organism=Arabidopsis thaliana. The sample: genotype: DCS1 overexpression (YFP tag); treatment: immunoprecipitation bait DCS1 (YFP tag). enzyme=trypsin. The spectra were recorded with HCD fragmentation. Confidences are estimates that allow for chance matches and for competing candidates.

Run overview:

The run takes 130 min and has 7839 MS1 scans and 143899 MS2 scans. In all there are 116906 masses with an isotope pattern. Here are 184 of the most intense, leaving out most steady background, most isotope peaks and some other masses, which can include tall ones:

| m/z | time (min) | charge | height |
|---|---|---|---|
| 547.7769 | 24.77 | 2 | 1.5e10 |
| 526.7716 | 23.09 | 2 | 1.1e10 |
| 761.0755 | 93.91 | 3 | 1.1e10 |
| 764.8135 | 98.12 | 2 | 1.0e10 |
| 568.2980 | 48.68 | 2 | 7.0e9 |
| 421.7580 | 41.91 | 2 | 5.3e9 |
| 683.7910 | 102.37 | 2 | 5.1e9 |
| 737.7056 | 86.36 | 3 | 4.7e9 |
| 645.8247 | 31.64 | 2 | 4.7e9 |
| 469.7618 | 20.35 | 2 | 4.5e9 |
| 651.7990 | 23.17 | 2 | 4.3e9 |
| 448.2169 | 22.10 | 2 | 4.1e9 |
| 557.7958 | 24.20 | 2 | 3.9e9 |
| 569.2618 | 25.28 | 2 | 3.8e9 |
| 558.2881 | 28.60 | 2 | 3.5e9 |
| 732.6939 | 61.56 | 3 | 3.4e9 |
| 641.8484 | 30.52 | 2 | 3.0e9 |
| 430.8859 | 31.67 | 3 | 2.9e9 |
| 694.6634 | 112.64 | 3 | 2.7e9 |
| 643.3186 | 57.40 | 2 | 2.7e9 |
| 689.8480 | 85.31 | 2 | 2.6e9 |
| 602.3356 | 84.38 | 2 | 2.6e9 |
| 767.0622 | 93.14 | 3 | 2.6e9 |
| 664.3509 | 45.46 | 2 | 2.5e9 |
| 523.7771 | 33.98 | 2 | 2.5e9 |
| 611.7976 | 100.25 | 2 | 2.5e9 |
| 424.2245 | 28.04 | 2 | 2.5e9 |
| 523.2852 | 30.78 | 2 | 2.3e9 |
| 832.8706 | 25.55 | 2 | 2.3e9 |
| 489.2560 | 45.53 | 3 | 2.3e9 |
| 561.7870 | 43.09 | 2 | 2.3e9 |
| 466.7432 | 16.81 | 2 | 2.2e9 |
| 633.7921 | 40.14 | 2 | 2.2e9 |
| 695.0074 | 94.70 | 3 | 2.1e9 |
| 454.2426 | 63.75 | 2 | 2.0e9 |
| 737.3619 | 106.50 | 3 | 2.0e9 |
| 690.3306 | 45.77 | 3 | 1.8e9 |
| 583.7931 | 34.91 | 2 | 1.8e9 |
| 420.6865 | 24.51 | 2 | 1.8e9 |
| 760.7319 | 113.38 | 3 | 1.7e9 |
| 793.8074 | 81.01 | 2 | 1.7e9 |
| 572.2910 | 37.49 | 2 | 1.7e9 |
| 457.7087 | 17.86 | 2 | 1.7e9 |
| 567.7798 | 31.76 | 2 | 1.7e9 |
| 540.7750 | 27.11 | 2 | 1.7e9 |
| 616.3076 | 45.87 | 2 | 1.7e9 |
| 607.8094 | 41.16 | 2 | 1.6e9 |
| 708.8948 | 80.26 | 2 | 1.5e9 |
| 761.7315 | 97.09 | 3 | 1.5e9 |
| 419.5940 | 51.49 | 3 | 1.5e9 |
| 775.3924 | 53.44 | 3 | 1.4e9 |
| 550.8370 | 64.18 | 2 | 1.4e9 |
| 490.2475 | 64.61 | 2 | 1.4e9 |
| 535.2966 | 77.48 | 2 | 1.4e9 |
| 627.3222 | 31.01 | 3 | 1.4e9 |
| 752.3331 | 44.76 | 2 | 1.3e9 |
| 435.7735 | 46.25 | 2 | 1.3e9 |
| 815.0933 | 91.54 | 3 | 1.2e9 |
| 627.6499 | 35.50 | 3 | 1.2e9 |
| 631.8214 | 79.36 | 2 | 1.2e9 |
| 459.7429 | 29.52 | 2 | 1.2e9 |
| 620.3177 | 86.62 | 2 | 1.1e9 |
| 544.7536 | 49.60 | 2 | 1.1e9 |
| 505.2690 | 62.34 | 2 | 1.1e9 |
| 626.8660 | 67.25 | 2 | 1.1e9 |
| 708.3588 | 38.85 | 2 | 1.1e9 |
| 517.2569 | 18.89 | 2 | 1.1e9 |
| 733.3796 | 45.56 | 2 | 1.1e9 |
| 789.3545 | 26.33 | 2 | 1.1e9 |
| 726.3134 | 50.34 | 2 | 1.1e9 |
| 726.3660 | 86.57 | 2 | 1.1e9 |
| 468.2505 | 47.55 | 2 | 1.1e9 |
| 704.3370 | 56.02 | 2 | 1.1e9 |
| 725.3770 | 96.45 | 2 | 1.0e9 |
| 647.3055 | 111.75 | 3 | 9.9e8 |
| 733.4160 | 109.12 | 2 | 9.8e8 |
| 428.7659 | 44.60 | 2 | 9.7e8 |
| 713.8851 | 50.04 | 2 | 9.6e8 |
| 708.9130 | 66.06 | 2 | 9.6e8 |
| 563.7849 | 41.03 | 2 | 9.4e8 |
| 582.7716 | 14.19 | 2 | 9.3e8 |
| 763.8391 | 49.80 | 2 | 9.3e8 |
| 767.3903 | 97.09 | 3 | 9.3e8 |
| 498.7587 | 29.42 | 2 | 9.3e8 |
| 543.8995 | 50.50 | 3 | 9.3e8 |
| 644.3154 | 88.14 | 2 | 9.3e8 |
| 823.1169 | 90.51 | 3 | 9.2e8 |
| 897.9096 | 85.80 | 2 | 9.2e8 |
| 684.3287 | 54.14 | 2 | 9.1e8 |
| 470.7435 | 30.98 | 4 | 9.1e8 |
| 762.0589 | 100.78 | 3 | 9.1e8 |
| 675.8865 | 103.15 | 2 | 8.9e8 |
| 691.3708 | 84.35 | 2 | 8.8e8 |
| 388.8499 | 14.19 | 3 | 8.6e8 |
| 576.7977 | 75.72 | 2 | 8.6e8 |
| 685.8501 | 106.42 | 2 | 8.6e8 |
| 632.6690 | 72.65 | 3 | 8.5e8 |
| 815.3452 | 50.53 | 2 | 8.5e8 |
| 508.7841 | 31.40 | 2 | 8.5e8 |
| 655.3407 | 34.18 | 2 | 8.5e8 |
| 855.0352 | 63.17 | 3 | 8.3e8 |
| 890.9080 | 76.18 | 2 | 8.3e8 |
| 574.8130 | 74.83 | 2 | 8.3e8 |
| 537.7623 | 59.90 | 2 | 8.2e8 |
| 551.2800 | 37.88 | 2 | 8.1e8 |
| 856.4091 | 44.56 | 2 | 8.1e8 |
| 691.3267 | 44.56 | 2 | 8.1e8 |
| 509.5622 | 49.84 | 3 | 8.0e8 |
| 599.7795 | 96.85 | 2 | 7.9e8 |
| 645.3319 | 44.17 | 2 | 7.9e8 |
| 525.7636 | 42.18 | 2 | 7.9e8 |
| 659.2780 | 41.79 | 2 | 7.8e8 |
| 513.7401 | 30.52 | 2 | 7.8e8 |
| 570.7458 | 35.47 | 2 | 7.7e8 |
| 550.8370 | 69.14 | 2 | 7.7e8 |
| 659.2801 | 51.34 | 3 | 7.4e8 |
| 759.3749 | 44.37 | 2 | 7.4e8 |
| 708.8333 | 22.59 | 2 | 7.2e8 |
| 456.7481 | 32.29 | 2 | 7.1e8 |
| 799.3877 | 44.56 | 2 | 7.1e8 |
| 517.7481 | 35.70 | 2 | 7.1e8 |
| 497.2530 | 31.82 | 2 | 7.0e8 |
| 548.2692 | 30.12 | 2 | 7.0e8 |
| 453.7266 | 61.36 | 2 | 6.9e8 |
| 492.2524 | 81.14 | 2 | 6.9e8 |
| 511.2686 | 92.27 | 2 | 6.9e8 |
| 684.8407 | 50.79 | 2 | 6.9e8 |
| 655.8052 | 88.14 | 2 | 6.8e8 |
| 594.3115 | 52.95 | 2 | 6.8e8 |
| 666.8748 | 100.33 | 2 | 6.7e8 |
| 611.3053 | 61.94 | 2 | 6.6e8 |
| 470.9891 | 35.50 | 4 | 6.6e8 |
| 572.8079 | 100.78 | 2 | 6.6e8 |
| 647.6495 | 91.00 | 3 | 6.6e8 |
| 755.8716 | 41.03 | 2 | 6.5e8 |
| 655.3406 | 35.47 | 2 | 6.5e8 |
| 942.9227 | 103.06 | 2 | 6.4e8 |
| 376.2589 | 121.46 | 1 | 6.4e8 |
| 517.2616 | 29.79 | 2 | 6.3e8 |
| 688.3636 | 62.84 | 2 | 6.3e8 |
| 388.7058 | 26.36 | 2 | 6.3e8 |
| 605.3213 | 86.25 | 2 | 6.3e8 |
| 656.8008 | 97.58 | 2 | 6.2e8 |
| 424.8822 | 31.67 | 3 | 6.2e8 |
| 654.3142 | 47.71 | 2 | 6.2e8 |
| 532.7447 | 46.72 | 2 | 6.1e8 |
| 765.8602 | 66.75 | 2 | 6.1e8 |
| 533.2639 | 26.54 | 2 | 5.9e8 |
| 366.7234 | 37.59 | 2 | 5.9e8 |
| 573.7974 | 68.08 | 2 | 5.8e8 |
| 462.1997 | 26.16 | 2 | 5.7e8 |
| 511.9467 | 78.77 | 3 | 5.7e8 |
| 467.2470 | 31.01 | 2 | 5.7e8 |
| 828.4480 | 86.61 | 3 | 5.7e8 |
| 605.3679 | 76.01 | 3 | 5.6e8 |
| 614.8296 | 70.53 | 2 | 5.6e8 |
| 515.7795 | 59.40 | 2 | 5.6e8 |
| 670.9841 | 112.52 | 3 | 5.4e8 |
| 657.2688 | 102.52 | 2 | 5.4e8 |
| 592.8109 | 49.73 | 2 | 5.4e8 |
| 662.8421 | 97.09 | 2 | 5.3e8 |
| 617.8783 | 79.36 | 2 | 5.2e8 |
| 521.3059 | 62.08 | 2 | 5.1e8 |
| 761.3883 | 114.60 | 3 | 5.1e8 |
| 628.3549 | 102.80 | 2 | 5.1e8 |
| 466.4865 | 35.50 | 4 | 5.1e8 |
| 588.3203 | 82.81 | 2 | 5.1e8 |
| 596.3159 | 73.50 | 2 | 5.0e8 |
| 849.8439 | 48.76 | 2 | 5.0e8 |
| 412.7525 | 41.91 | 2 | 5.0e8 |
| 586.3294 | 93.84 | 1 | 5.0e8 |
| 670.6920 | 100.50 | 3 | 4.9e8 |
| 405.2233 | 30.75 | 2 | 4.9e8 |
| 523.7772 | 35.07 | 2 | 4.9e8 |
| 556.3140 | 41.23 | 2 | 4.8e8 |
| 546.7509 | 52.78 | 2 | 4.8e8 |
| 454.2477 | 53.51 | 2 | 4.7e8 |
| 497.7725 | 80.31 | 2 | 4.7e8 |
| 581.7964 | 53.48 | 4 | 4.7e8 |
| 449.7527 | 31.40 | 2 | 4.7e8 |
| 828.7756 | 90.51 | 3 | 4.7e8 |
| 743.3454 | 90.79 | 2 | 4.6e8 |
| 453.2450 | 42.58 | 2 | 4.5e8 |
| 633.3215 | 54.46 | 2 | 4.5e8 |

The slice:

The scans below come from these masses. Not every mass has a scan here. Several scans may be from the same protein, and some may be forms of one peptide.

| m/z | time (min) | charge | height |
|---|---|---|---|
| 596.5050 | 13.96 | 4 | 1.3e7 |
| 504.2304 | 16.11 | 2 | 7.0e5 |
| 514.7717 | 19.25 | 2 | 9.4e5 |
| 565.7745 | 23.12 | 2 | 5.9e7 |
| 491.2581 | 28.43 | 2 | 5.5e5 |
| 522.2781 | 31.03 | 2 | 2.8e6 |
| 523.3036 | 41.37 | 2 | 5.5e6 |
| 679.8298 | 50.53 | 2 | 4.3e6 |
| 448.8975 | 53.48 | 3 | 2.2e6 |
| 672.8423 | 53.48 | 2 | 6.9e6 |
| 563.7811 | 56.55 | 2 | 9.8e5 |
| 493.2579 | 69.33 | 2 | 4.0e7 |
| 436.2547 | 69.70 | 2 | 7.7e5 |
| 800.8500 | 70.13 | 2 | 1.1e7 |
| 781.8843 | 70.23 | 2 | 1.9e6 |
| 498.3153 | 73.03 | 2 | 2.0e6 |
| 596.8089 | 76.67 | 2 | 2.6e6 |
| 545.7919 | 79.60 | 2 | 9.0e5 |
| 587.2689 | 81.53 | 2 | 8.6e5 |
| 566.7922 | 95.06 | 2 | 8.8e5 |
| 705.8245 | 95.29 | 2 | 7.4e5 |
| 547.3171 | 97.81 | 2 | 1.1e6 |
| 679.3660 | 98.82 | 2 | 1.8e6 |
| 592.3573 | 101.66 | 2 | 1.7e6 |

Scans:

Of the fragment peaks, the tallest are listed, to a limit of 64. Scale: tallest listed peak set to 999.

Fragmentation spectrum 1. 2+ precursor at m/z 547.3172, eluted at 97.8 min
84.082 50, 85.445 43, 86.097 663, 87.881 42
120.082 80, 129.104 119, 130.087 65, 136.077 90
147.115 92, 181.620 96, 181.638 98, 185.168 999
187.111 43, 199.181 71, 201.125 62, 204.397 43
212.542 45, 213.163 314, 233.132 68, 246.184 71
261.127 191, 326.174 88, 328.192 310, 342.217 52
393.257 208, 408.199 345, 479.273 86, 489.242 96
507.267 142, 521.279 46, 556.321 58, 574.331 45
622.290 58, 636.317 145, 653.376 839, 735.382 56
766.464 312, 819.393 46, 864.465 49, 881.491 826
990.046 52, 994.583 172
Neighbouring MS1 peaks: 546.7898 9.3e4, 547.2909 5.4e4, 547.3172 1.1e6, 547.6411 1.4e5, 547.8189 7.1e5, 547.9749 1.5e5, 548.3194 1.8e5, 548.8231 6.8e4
Proposed peptide: VLDLPYFVK (confident, 99%)
Source protein: Photosystem I reaction center subunit XI, chloroplastic (PSAL, Q9SUI4)
Fragment assignments:
147.115,y1
246.184,y2
393.257,y3
556.321,y4
653.376,y5
766.464,y6
881.491,y7
994.583,y8
213.163,b2
328.192,b3
129.104,y1-18
130.087,y1-17
864.465,y7-17
185.168,a2
233.132,int(PY-28)
261.127,int(PY)
326.174,int(DLP)
408.199,int(PYF)
489.242,int(DLPY)
507.267,int(PYFV)
84.082,Imm-K-17
86.097,Imm-L/I
120.082,Imm-F
136.077,Imm-Y

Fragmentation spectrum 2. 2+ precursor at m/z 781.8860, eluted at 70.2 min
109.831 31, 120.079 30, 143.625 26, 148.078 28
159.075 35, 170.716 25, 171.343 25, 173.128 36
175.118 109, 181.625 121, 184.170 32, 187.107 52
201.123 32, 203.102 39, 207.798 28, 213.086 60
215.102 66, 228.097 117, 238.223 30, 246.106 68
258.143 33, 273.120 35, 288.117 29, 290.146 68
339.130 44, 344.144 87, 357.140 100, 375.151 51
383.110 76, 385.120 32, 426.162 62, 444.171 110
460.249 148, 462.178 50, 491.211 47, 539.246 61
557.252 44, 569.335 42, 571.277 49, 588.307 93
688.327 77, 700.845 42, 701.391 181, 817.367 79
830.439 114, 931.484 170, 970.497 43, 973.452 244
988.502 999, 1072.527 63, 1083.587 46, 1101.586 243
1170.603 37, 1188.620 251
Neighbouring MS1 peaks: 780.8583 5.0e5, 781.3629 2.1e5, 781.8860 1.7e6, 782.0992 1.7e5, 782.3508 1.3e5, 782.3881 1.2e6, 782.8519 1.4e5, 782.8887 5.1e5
Proposed peptide: SGTESLGTELQGIDR (confident, 99%)
Source protein: Vacuolar protein sorting-associated protein 25 (VPS25, Q8VZC9)
Fragment assignments:
175.118,y1
290.146,y2
460.249,y4
588.307,y5
701.391,y6
830.439,y7
931.484,y8
988.502,y9
1101.586,y10
1188.620,y11
246.106,b3
375.151,b4
462.178,b5
273.120,y2-17
571.277,y5-17
970.497,y9-18
1083.587,y10-18
1170.603,y11-18
700.845,y13-18^2
228.097,b3-18
357.140,b4-18
444.171,b5-18
557.252,b6-18
159.075,int(GT)
173.128,int(SL-28)
201.123,int(SL)
258.143,int(SLG)
288.117,int(GTE)

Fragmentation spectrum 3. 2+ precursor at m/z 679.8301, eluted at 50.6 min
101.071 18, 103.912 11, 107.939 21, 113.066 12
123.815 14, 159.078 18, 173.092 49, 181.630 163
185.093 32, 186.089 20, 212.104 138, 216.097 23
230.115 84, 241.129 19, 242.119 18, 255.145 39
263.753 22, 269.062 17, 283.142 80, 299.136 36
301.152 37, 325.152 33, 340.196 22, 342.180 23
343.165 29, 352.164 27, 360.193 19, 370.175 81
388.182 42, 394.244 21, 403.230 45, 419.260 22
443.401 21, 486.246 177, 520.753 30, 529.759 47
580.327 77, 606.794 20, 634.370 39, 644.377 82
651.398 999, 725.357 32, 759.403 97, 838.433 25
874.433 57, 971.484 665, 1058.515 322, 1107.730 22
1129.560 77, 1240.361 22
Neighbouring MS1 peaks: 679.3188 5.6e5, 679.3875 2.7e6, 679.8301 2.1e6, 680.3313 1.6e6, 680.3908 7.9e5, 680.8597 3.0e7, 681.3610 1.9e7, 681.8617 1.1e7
Proposed peptide: GATASPDDQLRID (confident, 99%)
Source protein: Probable plastid-lipid-associated protein 4, chloroplastic (PAP4, Q9LU85)
Fragment assignments:
403.230,y3
644.377,y5
759.403,y6
874.433,y7
971.484,y8
486.246,y8^2
1058.515,y9
529.759,y9^2
1129.560,y10
230.115,b3
301.152,b4
388.182,b5
520.753,y9-18^2
606.794,y11-18^2
212.104,b3-18
283.142,b4-18
370.175,b5-18
101.071,a2
159.078,int(AS)
173.092,int(AT)
185.093,int(SP)
725.357,int(PDDQLR)

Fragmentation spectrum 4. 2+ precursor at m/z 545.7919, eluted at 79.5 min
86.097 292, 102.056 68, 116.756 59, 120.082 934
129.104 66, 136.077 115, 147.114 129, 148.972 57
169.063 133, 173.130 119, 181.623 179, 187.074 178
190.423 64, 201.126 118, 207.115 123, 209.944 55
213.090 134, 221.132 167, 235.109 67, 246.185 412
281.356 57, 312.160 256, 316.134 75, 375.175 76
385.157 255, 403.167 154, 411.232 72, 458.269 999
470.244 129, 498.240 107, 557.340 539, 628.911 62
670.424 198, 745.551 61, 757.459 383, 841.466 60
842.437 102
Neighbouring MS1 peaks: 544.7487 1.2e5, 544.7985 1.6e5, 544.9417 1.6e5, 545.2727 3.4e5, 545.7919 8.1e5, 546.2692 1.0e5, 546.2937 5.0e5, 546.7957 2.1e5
Proposed peptide: EGFSIVPDVK (confident, 99%)
Source protein: Cell division control protein 48 homolog C (CDC48C, Q9SS94)
Fragment assignments:
147.114,y1
246.185,y2
458.269,y4
557.340,y5
670.424,y6
757.459,y7
187.074,b2
129.104,y1-18
169.063,b2-18
316.134,b3-18
403.167,b4-18
102.056,a1
173.130,int(SI-28)
201.126,int(SI)
213.090,int(PD)
312.160,int(VPD)
411.232,int(VPDV)
86.097,Imm-L/I
120.082,Imm-F

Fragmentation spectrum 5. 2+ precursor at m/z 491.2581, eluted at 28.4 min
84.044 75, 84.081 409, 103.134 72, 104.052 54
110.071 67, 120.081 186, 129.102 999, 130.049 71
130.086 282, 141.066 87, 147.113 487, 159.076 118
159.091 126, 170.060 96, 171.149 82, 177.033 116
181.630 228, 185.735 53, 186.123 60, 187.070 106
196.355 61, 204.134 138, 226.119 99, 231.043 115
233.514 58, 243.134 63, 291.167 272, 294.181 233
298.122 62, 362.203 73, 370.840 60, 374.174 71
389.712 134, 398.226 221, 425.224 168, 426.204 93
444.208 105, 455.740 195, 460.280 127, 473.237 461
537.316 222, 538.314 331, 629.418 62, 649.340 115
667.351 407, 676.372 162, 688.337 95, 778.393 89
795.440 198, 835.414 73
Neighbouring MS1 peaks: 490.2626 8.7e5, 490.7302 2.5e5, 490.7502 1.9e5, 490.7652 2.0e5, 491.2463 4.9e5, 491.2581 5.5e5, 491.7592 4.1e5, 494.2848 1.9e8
Proposed peptide: ADKEIMFK (confident, 99%)
Source protein: At2g36290 (At2g36290, Q84VY8)
Fragment assignments:
147.113,y1
294.181,y2
425.224,y3
538.314,y4
667.351,y5
795.440,y6
398.226,y6^2
455.740,y7^2
187.070,b2
444.208,b4
688.337,b6
835.414,b7
129.102,y1-18
130.086,y1-17
649.340,y5-18
389.712,y6-17^2
426.204,b4-18
159.076,a2
243.134,int(EI)
374.174,int(EIM)
84.044,Imm-E-18
84.081,Imm-K-17
104.052,Imm-M
120.081,Imm-F

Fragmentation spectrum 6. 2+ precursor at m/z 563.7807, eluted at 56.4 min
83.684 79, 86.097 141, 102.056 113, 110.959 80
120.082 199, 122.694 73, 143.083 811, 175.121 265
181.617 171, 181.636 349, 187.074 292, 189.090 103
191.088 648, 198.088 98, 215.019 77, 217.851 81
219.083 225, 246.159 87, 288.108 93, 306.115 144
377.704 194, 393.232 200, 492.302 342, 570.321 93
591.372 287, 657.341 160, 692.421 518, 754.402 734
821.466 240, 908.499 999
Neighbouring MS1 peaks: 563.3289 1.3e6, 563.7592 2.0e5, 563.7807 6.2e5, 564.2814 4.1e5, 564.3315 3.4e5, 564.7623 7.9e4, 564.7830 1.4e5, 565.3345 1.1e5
Proposed peptide: SMSETVVFAR (confident, 99%)
Source protein: Thioredoxin-like protein CDSP32, chloroplastic (CDSP32, Q9SGS4)
Fragment assignments:
175.121,y1
246.159,y2
393.232,y3
492.302,y4
591.372,y5
692.421,y6
821.466,y7
908.499,y8
219.083,b2
306.115,b3
288.108,b3-18
191.088,a2
102.056,Imm-E
120.082,Imm-F

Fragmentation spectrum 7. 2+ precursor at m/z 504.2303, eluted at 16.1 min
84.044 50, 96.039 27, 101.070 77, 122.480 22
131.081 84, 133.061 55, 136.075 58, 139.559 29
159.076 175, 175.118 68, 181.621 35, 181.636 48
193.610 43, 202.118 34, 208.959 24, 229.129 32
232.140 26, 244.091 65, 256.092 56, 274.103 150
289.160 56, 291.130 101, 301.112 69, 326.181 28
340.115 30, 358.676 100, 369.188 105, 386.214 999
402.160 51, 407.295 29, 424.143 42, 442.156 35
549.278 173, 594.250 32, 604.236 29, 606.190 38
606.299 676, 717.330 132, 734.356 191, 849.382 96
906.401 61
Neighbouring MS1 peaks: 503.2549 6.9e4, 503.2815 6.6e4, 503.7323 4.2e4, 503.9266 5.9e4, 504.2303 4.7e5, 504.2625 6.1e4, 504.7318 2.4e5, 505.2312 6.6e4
Proposed peptide: TGDQGYPGGR (confident, 99%)
Source protein: Chlorophyll a-b binding protein, chloroplastic (AN1_LOCUS1714, A0A654EA44)
Fragment assignments:
175.118,y1
232.140,y2
289.160,y3
386.214,y4
549.278,y5
606.299,y6
734.356,y7
849.382,y8
906.401,y9
159.076,b2
274.103,b3
402.160,b4
369.188,y4-17
717.330,y7-17
256.092,b3-18
442.156,b5-17
604.236,b6-18
131.081,a2
244.091,int(DQ)
301.112,int(GDQ)
84.044,Imm-Q-17
101.070,Imm-Q
136.075,Imm-Y

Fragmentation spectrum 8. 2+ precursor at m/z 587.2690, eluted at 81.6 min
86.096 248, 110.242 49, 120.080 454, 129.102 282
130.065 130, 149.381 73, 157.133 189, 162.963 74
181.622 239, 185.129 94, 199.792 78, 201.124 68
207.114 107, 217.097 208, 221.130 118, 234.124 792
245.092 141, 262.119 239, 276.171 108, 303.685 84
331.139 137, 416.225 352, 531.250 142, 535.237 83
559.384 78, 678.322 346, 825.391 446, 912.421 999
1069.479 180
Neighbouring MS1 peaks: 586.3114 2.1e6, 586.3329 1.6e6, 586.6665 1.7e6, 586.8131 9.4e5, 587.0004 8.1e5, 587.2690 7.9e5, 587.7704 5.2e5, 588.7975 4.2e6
Proposed peptide: NFSFFDSGPR (confident, 99%)
Source protein: NAD(P)H-quinone oxidoreductase chain 4, chloroplastic (ndhD, P26288)
Fragment assignments:
416.225,y4
531.250,y5
678.322,y6
825.391,y7
912.421,y8
262.119,b2
245.092,b2-17
331.139,b3-18
234.124,a2
120.080,Imm-F

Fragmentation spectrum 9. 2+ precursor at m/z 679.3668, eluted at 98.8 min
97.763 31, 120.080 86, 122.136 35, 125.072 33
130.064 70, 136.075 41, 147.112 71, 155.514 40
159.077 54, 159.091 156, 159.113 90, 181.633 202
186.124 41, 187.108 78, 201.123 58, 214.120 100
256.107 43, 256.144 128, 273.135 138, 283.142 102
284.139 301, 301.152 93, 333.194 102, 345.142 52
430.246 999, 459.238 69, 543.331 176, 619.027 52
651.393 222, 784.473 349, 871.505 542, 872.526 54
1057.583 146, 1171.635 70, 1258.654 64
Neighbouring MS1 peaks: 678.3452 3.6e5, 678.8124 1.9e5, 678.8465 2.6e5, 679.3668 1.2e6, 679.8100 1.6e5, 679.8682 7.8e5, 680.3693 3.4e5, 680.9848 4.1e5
Proposed peptide: VSNWSGALLPWK (confident, 99%)
Source protein: ATP synthase subunit a, chloroplastic (atpI, P56758)
Fragment assignments:
147.112,y1
333.194,y2
430.246,y3
543.331,y4
784.473,y7
871.505,y8
1057.583,y9
1171.635,y10
1258.654,y11
187.108,b2
301.152,b3
283.142,b3-18
159.113,a2
256.144,int(PW-28)
284.139,int(PW)
159.091,Imm-W

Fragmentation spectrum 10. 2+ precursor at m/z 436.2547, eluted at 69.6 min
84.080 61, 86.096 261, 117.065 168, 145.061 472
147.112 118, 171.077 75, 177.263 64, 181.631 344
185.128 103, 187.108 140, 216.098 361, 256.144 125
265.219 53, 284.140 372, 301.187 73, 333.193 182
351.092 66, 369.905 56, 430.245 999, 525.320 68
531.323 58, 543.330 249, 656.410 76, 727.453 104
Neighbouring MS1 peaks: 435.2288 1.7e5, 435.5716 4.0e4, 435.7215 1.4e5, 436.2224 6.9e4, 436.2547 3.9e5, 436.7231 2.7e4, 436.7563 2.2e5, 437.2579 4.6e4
Against scan 9, this peptide measures about 486.22 Da lighter. Shared peaks include that scan's y1, y2, y3 and y4.
Proposed peptide: SGALLPWK (confident, 99%)
Source protein: ATP synthase subunit a, chloroplastic (atpI, P56758)
Fragment assignments:
147.112,y1
333.193,y2
430.245,y3
543.330,y4
656.410,y5
727.453,y6
145.061,b2
216.098,b3
525.320,y4-18
117.065,a2
185.128,int(AL)
256.144,int(PW-28)
284.140,int(PW)
84.080,Imm-K-17
86.096,Imm-L/I

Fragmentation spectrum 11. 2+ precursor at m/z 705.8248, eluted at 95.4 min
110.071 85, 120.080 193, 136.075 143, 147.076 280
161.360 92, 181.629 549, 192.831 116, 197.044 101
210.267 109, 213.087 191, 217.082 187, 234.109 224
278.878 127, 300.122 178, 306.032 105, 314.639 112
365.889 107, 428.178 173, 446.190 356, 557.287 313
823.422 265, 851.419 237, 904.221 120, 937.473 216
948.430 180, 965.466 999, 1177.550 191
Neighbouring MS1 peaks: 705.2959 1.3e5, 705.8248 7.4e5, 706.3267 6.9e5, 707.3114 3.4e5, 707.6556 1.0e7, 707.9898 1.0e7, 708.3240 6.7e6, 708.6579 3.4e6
Proposed peptide: RWVDFFNPDSQ (confident, 99%)
Source protein: Chlorophyll a-b binding protein, chloroplastic (AN1_LOCUS1714, A0A654EA44)
Fragment assignments:
147.076,y1
234.109,y2
446.190,y4
557.287,b4
851.419,b6
965.466,b7
1177.550,b9
217.082,y2-17
428.178,y4-18
948.430,b7-17
937.473,a7
213.087,int(PD)
300.122,int(PDS)
120.080,Imm-F

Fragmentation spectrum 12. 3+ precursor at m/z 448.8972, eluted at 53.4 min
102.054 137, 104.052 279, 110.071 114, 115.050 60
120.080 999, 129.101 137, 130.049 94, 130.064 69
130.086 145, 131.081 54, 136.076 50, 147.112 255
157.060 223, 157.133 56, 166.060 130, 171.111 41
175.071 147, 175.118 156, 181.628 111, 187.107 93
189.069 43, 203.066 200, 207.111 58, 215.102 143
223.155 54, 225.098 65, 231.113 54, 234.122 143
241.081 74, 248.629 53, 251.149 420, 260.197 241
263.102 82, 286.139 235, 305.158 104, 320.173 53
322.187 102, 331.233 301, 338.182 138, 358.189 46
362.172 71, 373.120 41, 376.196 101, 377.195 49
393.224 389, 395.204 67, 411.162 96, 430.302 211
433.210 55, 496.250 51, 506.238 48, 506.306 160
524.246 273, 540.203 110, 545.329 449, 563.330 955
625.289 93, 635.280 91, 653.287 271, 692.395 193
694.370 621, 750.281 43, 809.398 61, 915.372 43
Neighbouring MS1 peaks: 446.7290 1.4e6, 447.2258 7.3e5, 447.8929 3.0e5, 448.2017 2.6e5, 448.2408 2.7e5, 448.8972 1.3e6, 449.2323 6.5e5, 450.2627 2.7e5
Proposed peptide: IHSGEEFDVALK (confident, 99%)
Source protein: Thioredoxin-like protein CDSP32, chloroplastic (CDSP32, Q9SGS4)
Fragment assignments:
147.112,y1
260.197,y2
331.233,y3
430.302,y4
545.329,y5
692.395,y6
251.149,b2
338.182,b3
395.204,b4
524.246,b5
653.287,b6
915.372,b8
129.101,y1-18
130.086,y1-17
320.173,b3-18
377.195,b4-18
506.238,b5-18
635.280,b6-18
223.155,a2
496.250,a5
625.289,a6
171.111,int(VA)
187.107,int(DV-28)
215.102,int(DV)
225.098,int(HS)
263.102,int(FD)
286.139,int(DVA)
362.172,int(FDV)
411.162,int(HSGE)
433.210,int(FDVA)
102.054,Imm-E
110.071,Imm-H
120.080,Imm-F

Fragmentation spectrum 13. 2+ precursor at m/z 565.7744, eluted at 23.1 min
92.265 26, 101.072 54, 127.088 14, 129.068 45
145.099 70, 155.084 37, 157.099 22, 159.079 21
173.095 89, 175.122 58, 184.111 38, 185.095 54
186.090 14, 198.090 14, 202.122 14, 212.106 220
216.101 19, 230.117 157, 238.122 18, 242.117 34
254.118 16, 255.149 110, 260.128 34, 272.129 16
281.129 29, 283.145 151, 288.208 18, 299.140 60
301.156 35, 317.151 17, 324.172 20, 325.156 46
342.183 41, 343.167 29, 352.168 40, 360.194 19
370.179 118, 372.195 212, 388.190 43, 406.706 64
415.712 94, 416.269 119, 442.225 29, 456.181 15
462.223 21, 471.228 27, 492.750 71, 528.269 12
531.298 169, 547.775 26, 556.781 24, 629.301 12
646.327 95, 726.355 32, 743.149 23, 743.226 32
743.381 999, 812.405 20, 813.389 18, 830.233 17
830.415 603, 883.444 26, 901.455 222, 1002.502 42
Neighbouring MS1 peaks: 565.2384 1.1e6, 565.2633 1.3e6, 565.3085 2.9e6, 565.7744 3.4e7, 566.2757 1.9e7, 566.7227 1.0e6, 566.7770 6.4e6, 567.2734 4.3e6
Against scan 3, this peptide measures about 228.11 Da lighter. Shared peaks include that scan's b3, b4 and b5. Moved by the same mass: scan 3's y3 to 175.122 (y1 here), y5 to 416.269 (y3 here), y6 to 531.298 (y4 here), y7 to 646.327 (y5 here), y8 to 743.381 (y6 here).
Proposed peptide: GATASPDDQLR (confident, 99%)
Source protein: Probable plastid-lipid-associated protein 4, chloroplastic (PAP4, Q9LU85)
Fragment assignments:
175.122,y1
288.208,y2
416.269,y3
531.298,y4
646.327,y5
743.381,y6
372.195,y6^2
830.415,y7
415.712,y7^2
901.455,y8
1002.502,y9
129.068,b2
230.117,b3
301.156,b4
388.190,b5
629.301,y5-17
726.355,y6-17
812.405,y7-18
813.389,y7-17
406.706,y7-18^2
883.444,y8-18
442.225,y8-18^2
492.750,y9-18^2
528.269,y10-18^2
212.106,b3-18
283.145,b4-18
370.179,b5-18
101.072,a2
202.122,a3
360.194,a5
556.781,prec-18^2
145.099,int(AT-28)
155.084,int(AT-18)
157.099,int(SP-28)
159.079,int(AS)
173.095,int(AT)
185.095,int(SP)
242.117,int(TAS-18)
260.128,int(TAS)
456.181,int(PDDQ)

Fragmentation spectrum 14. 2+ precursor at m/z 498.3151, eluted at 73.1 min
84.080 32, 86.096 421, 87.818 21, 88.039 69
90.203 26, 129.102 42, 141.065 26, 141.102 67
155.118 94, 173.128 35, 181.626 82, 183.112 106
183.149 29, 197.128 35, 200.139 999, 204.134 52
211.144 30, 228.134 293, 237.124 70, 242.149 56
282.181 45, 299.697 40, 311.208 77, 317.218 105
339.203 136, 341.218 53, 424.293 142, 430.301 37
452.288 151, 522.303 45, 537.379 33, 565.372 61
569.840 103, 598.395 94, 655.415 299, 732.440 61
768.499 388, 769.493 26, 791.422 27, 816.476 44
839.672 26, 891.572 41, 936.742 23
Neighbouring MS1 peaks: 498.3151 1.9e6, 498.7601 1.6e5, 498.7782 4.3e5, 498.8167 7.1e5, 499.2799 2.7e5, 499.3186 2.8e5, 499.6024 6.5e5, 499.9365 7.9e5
Proposed peptide: unidentified

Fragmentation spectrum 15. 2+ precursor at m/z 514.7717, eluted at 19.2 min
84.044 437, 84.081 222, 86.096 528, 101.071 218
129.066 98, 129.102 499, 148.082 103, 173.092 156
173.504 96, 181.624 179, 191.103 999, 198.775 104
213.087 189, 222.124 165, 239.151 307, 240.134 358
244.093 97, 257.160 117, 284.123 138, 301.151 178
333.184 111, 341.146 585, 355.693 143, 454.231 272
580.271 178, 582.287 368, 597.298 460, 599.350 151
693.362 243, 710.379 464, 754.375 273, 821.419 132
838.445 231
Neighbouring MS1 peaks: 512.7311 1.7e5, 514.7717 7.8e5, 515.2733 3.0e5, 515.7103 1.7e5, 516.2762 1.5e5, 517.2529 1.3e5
Proposed peptide: KQPDQLQTA (confident, 99%)
Source protein: Photosystem I reaction center subunit XI, chloroplastic (PSAL, Q9SUI4)
Fragment assignments:
191.103,y2
257.160,b2
597.298,b5
710.379,b6
355.693,b6^2
838.445,b7
173.092,y2-18
301.151,y3-18
754.375,y7-18
239.151,b2-18
240.134,b2-17
580.271,b5-17
693.362,b6-17
821.419,b7-17
213.087,int(PD)
244.093,int(DQ)
341.146,int(QPD)
454.231,int(PDQL)
582.287,int(PDQLQ)
84.044,Imm-Q-17
84.081,Imm-K-17
86.096,Imm-L/I
101.071,Imm-Q

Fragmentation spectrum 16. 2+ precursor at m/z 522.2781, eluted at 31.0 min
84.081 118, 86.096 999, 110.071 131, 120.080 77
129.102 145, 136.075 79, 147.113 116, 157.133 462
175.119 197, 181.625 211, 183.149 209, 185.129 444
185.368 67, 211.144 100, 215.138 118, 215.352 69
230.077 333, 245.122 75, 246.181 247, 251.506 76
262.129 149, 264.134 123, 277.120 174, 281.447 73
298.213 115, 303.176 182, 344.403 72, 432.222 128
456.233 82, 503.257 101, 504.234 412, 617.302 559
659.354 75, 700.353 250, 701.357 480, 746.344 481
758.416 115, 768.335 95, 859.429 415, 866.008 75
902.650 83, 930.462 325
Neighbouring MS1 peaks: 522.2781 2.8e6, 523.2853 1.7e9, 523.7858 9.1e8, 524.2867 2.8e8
Proposed peptide: LALENAEQR (confident, 99%)
Source protein: Protein NPGR2 (NPGR2, Q66GN3)
Fragment assignments:
175.119,y1
303.176,y2
432.222,y3
503.257,y4
617.302,y5
746.344,y6
859.429,y7
930.462,y8
185.129,b2
298.213,b3
157.133,a2
86.096,Imm-L/I

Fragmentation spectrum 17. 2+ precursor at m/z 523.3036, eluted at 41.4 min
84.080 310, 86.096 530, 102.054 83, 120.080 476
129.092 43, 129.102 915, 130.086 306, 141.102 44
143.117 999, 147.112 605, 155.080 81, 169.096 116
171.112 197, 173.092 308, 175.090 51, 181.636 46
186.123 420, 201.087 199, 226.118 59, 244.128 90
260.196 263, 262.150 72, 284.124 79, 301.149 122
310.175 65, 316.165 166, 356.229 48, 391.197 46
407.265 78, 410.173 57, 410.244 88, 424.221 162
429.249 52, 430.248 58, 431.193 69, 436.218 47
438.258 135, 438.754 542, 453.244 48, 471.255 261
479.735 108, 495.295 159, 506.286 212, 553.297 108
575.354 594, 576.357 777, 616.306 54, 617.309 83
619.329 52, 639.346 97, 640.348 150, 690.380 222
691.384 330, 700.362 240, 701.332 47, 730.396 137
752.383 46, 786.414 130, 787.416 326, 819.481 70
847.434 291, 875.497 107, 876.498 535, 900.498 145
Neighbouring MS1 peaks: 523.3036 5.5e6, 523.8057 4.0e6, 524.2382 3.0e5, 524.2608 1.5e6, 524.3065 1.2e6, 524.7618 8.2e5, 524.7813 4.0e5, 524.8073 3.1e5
Proposed peptide: GLGKDPAFLK (confident, 99%)
Source protein: Chlorophyll a-b binding protein, chloroplastic (AN1_LOCUS1714, A0A654EA44)
Fragment assignments:
147.112,y1
260.196,y2
407.265,y3
575.354,y5
690.380,y6
875.497,y8
171.112,b2
356.229,b4
471.255,b5
639.346,b7
786.414,b8
129.102,y1-18
130.086,y1-17
429.249,y8-18^2
453.244,b5-18
143.117,a2
284.124,int(DPA)
301.149,int(GKD)
316.165,int(PAF)
431.193,int(DPAF)
84.080,Imm-K-17
86.096,Imm-L/I
120.080,Imm-F

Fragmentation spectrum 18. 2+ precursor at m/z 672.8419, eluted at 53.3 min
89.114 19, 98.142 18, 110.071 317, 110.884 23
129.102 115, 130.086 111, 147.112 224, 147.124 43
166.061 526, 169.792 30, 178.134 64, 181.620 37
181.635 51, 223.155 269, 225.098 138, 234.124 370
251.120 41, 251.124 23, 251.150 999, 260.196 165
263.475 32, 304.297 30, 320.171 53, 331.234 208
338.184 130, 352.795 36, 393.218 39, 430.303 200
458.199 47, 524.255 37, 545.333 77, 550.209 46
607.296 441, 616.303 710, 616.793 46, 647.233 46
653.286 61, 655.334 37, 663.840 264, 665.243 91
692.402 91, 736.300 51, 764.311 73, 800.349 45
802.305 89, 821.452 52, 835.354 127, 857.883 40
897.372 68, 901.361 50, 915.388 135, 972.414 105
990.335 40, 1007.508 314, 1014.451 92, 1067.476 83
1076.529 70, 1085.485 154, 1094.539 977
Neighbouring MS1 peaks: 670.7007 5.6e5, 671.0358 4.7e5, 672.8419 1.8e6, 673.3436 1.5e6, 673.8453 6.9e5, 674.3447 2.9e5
Same neutral mass as scan 12, in a different charge state and at about the same time. The peaks in common include scan 12's b6, b8, y1, y2, y3, y4, y5 and y6.
Proposed peptide: IHSGEEFDVALK (confident, 99%)
Source protein: Thioredoxin-like protein CDSP32, chloroplastic (CDSP32, Q9SGS4)
Fragment assignments:
147.112,y1
260.196,y2
331.234,y3
430.303,y4
545.333,y5
692.402,y6
821.452,y7
1007.508,y9
1094.539,y10
616.303,y11^2
251.150,b2
338.184,b3
524.255,b5
653.286,b6
800.349,b7
915.388,b8
458.199,b8^2
1014.451,b9
1085.485,b10
129.102,y1-18
130.086,y1-17
1076.529,y10-18
607.296,y11-18^2
320.171,b3-18
897.372,b8-18
1067.476,b10-18
223.155,a2
663.840,prec-18^2
225.098,int(HS)
110.071,Imm-H

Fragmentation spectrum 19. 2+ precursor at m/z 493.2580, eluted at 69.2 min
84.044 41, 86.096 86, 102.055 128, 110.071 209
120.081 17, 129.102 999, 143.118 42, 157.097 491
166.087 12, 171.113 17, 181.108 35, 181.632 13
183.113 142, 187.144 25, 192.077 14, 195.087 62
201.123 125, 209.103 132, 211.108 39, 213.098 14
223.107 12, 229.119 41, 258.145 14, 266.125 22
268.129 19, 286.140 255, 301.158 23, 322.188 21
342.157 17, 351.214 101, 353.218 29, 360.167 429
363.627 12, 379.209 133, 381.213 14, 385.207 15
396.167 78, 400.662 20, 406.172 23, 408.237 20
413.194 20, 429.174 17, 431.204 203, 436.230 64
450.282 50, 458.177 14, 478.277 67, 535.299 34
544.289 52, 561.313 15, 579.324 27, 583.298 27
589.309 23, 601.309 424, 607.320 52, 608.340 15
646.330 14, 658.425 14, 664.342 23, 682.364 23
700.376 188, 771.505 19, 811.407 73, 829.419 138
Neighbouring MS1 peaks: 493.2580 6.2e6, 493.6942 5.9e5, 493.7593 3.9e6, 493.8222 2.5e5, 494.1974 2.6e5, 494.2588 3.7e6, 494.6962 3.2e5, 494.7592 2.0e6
Proposed peptide: GVEVGLAHGF (confident, 99%)
Source protein: Photosystem I reaction center subunit XI, chloroplastic (PSAL, Q9SUI4)
Fragment assignments:
166.087,y1
223.107,y2
360.167,y3
431.204,y4
544.289,y5
601.309,y6
301.158,y6^2
700.376,y7
829.419,y8
157.097,b2
286.140,b3
385.207,b4
342.157,y3-18
413.194,y4-18
811.407,y8-18
268.129,b3-18
608.340,b7-18
129.102,a2
258.145,a3
143.118,int(GL-28)
171.113,int(GL)
181.108,int(AH-28)
195.087,int(HG)
201.123,int(VE-28)
209.103,int(AH)
211.108,int(VE-18)
229.119,int(VE)
266.125,int(AHG)
322.188,int(LAH)
379.209,int(GLAH)
84.044,Imm-E-18
86.096,Imm-L/I
102.055,Imm-E
110.071,Imm-H
120.081,Imm-F

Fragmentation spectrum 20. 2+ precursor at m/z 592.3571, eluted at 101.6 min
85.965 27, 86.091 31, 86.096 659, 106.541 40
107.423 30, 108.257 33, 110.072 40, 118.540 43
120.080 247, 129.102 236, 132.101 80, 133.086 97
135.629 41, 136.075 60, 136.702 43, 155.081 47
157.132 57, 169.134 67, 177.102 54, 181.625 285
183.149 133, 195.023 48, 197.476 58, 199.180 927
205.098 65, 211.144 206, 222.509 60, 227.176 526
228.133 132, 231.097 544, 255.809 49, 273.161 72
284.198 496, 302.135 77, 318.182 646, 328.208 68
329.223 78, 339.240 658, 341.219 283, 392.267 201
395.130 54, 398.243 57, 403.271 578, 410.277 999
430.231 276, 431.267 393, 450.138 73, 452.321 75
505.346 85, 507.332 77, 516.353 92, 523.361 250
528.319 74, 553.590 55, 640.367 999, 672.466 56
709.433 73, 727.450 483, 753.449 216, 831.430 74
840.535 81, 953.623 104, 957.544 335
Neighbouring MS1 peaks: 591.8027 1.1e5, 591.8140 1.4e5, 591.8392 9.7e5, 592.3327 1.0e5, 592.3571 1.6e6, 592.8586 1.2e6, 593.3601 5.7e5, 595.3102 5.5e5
Proposed peptide: ILGFIPIKAPD (confident, 99%)
Source protein: Probable plastid-lipid-associated protein 4, chloroplastic (PAP4, Q9LU85)
Fragment assignments:
231.097,y2
302.135,y3
430.231,y4
640.367,y6
753.449,y7
957.544,y9
227.176,b2
284.198,b3
431.267,b4
953.623,b9
199.180,a2
403.271,a4
177.102,int(GF-28)
183.149,int(IP-28)
205.098,int(GF)
211.144,int(IP)
318.182,int(LGF)
339.240,int(PIK)
410.277,int(PIKA)
452.321,int(IPIK)
507.332,int(PIKAP)
86.096,Imm-L/I
120.080,Imm-F

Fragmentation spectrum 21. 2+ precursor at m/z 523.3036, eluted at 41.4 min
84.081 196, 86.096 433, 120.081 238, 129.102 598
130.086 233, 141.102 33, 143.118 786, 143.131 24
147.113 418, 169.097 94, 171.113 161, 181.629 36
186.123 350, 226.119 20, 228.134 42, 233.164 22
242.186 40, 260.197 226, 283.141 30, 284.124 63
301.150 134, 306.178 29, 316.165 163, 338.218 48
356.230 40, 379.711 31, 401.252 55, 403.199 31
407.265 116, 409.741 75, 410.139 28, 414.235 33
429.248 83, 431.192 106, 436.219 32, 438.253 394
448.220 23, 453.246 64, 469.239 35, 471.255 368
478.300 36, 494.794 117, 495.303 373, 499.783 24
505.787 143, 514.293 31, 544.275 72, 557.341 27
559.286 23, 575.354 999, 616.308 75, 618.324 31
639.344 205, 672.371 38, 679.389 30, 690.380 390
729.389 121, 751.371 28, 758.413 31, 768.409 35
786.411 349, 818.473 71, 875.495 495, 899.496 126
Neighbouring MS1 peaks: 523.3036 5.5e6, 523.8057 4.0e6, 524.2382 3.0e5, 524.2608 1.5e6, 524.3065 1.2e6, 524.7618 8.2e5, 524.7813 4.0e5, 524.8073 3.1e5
The same precursor as scan 17 and at about the same time. Recurring here: scan 17's b7, b8, y1, y2, y3, y5, y6 and y8.
Proposed peptide: GLGKDPAFLK (confident, 99%)
Source protein: Chlorophyll a-b binding protein, chloroplastic (AN1_LOCUS1714, A0A654EA44)
Fragment assignments:
147.113,y1
260.197,y2
407.265,y3
478.300,y4
575.354,y5
690.380,y6
818.473,y7
409.741,y7^2
875.495,y8
438.253,y8^2
494.794,y9^2
171.113,b2
228.134,b3
356.230,b4
471.255,b5
639.344,b7
786.411,b8
899.496,b9
129.102,y1-18
130.086,y1-17
242.186,y2-18
672.371,y6-18
429.248,y8-18^2
338.218,b4-18
453.246,b5-18
768.409,b8-18
143.118,a2
758.413,a8
141.102,int(PA-28)
169.097,int(PA)
186.123,int(GK)
284.124,int(DPA)
301.150,int(GKD)
316.165,int(PAF)
414.235,int(LGKD)
431.192,int(DPAF)
84.081,Imm-K-17
86.096,Imm-L/I
120.081,Imm-F

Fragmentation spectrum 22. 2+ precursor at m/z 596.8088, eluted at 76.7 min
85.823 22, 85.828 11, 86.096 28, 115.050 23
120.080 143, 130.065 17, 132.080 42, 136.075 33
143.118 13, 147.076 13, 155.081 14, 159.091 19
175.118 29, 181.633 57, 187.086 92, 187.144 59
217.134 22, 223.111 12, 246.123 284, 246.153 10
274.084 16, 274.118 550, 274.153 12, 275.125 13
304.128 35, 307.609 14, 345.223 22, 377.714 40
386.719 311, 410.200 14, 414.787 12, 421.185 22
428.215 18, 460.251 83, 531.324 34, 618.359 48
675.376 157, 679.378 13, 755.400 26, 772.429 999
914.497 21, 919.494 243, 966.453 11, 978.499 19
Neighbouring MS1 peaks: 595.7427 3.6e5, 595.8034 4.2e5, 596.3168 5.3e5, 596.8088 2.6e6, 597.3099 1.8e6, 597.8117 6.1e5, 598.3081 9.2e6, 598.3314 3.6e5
Proposed peptide: SWFPGSSVVAR (confident, 99%)
Source protein: At2g36290 (At2g36290, Q84VY8)
Fragment assignments:
175.118,y1
246.153,y2
345.223,y3
531.324,y5
618.359,y6
675.376,y7
772.429,y8
386.719,y8^2
919.494,y9
460.251,y9^2
274.118,b2
421.185,b3
755.400,y8-17
377.714,y8-18^2
246.123,a2
155.081,int(PG)
428.215,int(PGSSV)
120.080,Imm-F
159.091,Imm-W

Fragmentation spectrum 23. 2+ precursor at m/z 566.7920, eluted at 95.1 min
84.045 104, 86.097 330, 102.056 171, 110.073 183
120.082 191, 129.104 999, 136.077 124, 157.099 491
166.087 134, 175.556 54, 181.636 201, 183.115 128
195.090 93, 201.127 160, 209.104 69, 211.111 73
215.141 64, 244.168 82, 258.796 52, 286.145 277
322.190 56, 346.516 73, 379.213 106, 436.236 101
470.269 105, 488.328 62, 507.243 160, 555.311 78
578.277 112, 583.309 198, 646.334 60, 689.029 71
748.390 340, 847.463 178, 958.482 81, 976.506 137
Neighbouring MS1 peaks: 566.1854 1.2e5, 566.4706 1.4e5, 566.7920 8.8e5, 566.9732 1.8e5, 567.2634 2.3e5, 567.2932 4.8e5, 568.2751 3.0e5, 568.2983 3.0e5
Compared with scan 19, this peptide measures about 147.07 Da heavier. Recurring here: scan 19's b2, b3 and y1. Moved by the same mass: scan 19's y3 to 507.243 (y4 here), y4 to 578.277 (y5 here), y6 to 748.390 (y7 here), y7 to 847.463 (y8 here), y8 to 976.506 (y9 here).
Proposed peptide: GVEVGLAHGFF (confident, 99%)
Source protein: Photosystem I reaction center subunit XI, chloroplastic (PSAL, Q9SUI4)
Fragment assignments:
166.087,y1
507.243,y4
578.277,y5
748.390,y7
847.463,y8
976.506,y9
157.099,b2
286.145,b3
958.482,y9-18
129.104,a2
195.090,int(HG)
322.190,int(LAH)
379.213,int(GLAH)
84.045,Imm-E-18
86.097,Imm-L/I
102.056,Imm-E
110.073,Imm-H
120.082,Imm-F

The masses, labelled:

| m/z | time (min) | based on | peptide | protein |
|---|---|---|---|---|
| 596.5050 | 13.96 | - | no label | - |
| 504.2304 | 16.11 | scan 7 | TGDQGYPGGR | Chlorophyll a-b binding protein, chloroplastic (A0A654EA44) |
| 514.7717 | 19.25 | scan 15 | KQPDQLQTA | PSAL |
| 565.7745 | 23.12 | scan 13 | GATASPDDQLR | PAP4 |
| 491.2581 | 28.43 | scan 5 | ADKEIMFK | At2g36290 (Q84VY8) |
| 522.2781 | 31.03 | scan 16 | LALENAEQR | NPGR2 |
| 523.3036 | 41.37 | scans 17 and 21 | GLGKDPAFLK | Chlorophyll a-b binding protein, chloroplastic (A0A654EA44) |
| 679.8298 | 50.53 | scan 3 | GATASPDDQLRID | PAP4 |
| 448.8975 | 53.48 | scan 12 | IHSGEEFDVALK | CDSP32 |
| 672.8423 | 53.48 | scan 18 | IHSGEEFDVALK | CDSP32 |
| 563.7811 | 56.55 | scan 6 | SMSETVVFAR | CDSP32 |
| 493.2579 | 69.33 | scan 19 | GVEVGLAHGF | PSAL |
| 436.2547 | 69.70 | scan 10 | SGALLPWK | atpI |
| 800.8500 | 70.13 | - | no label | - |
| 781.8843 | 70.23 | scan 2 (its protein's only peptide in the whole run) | SGTESLGTELQGIDR | VPS25 (rests on one peptide) |
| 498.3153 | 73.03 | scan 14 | no label | - |
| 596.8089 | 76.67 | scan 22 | SWFPGSSVVAR | At2g36290 (Q84VY8) |
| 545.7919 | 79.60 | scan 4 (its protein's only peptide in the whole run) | EGFSIVPDVK | CDC48C (rests on one peptide) |
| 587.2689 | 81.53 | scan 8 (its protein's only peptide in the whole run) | NFSFFDSGPR | ndhD (rests on one peptide) |
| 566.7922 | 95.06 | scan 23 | GVEVGLAHGFF | PSAL |
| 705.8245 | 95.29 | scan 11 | RWVDFFNPDSQ | Chlorophyll a-b binding protein, chloroplastic (A0A654EA44) |
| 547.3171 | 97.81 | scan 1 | VLDLPYFVK | PSAL |
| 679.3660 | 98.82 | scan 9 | VSNWSGALLPWK | atpI |
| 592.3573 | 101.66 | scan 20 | ILGFIPIKAPD | PAP4 |

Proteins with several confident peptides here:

- Scans 1, 15, 19 and 23: 4 peptides of Photosystem I reaction center subunit XI, chloroplastic (PSAL, Q9SUI4). These scans cover residues 104-114, 176-184 and 211-219 of its 219 residues.
- Scans 3, 13 and 20: 3 peptides of Probable plastid-lipid-associated protein 4, chloroplastic (PAP4, Q9LU85). These scans cover residues 88-100 and 193-203 of its 242 residues.
- Scans 5 and 22: 2 peptides of At2g36290 (At2g36290, Q84VY8). These scans cover residues 255-265 and 273-280 of its 390 residues.
- Scans 6, 12 and 18: 2 peptides of Thioredoxin-like protein CDSP32, chloroplastic (CDSP32, Q9SGS4). These scans cover residues 78-89 and 235-244 of its 302 residues.
- Scans 7, 11, 17 and 21: 3 peptides of Chlorophyll a-b binding protein, chloroplastic (AN1_LOCUS1714, A0A654EA44). These scans cover residues 87-96, 160-170 and 189-198 of its 258 residues.
- Scans 9 and 10: 2 peptides of ATP synthase subunit a, chloroplastic (atpI, P56758). These scans cover residues 109-120 of its 249 residues.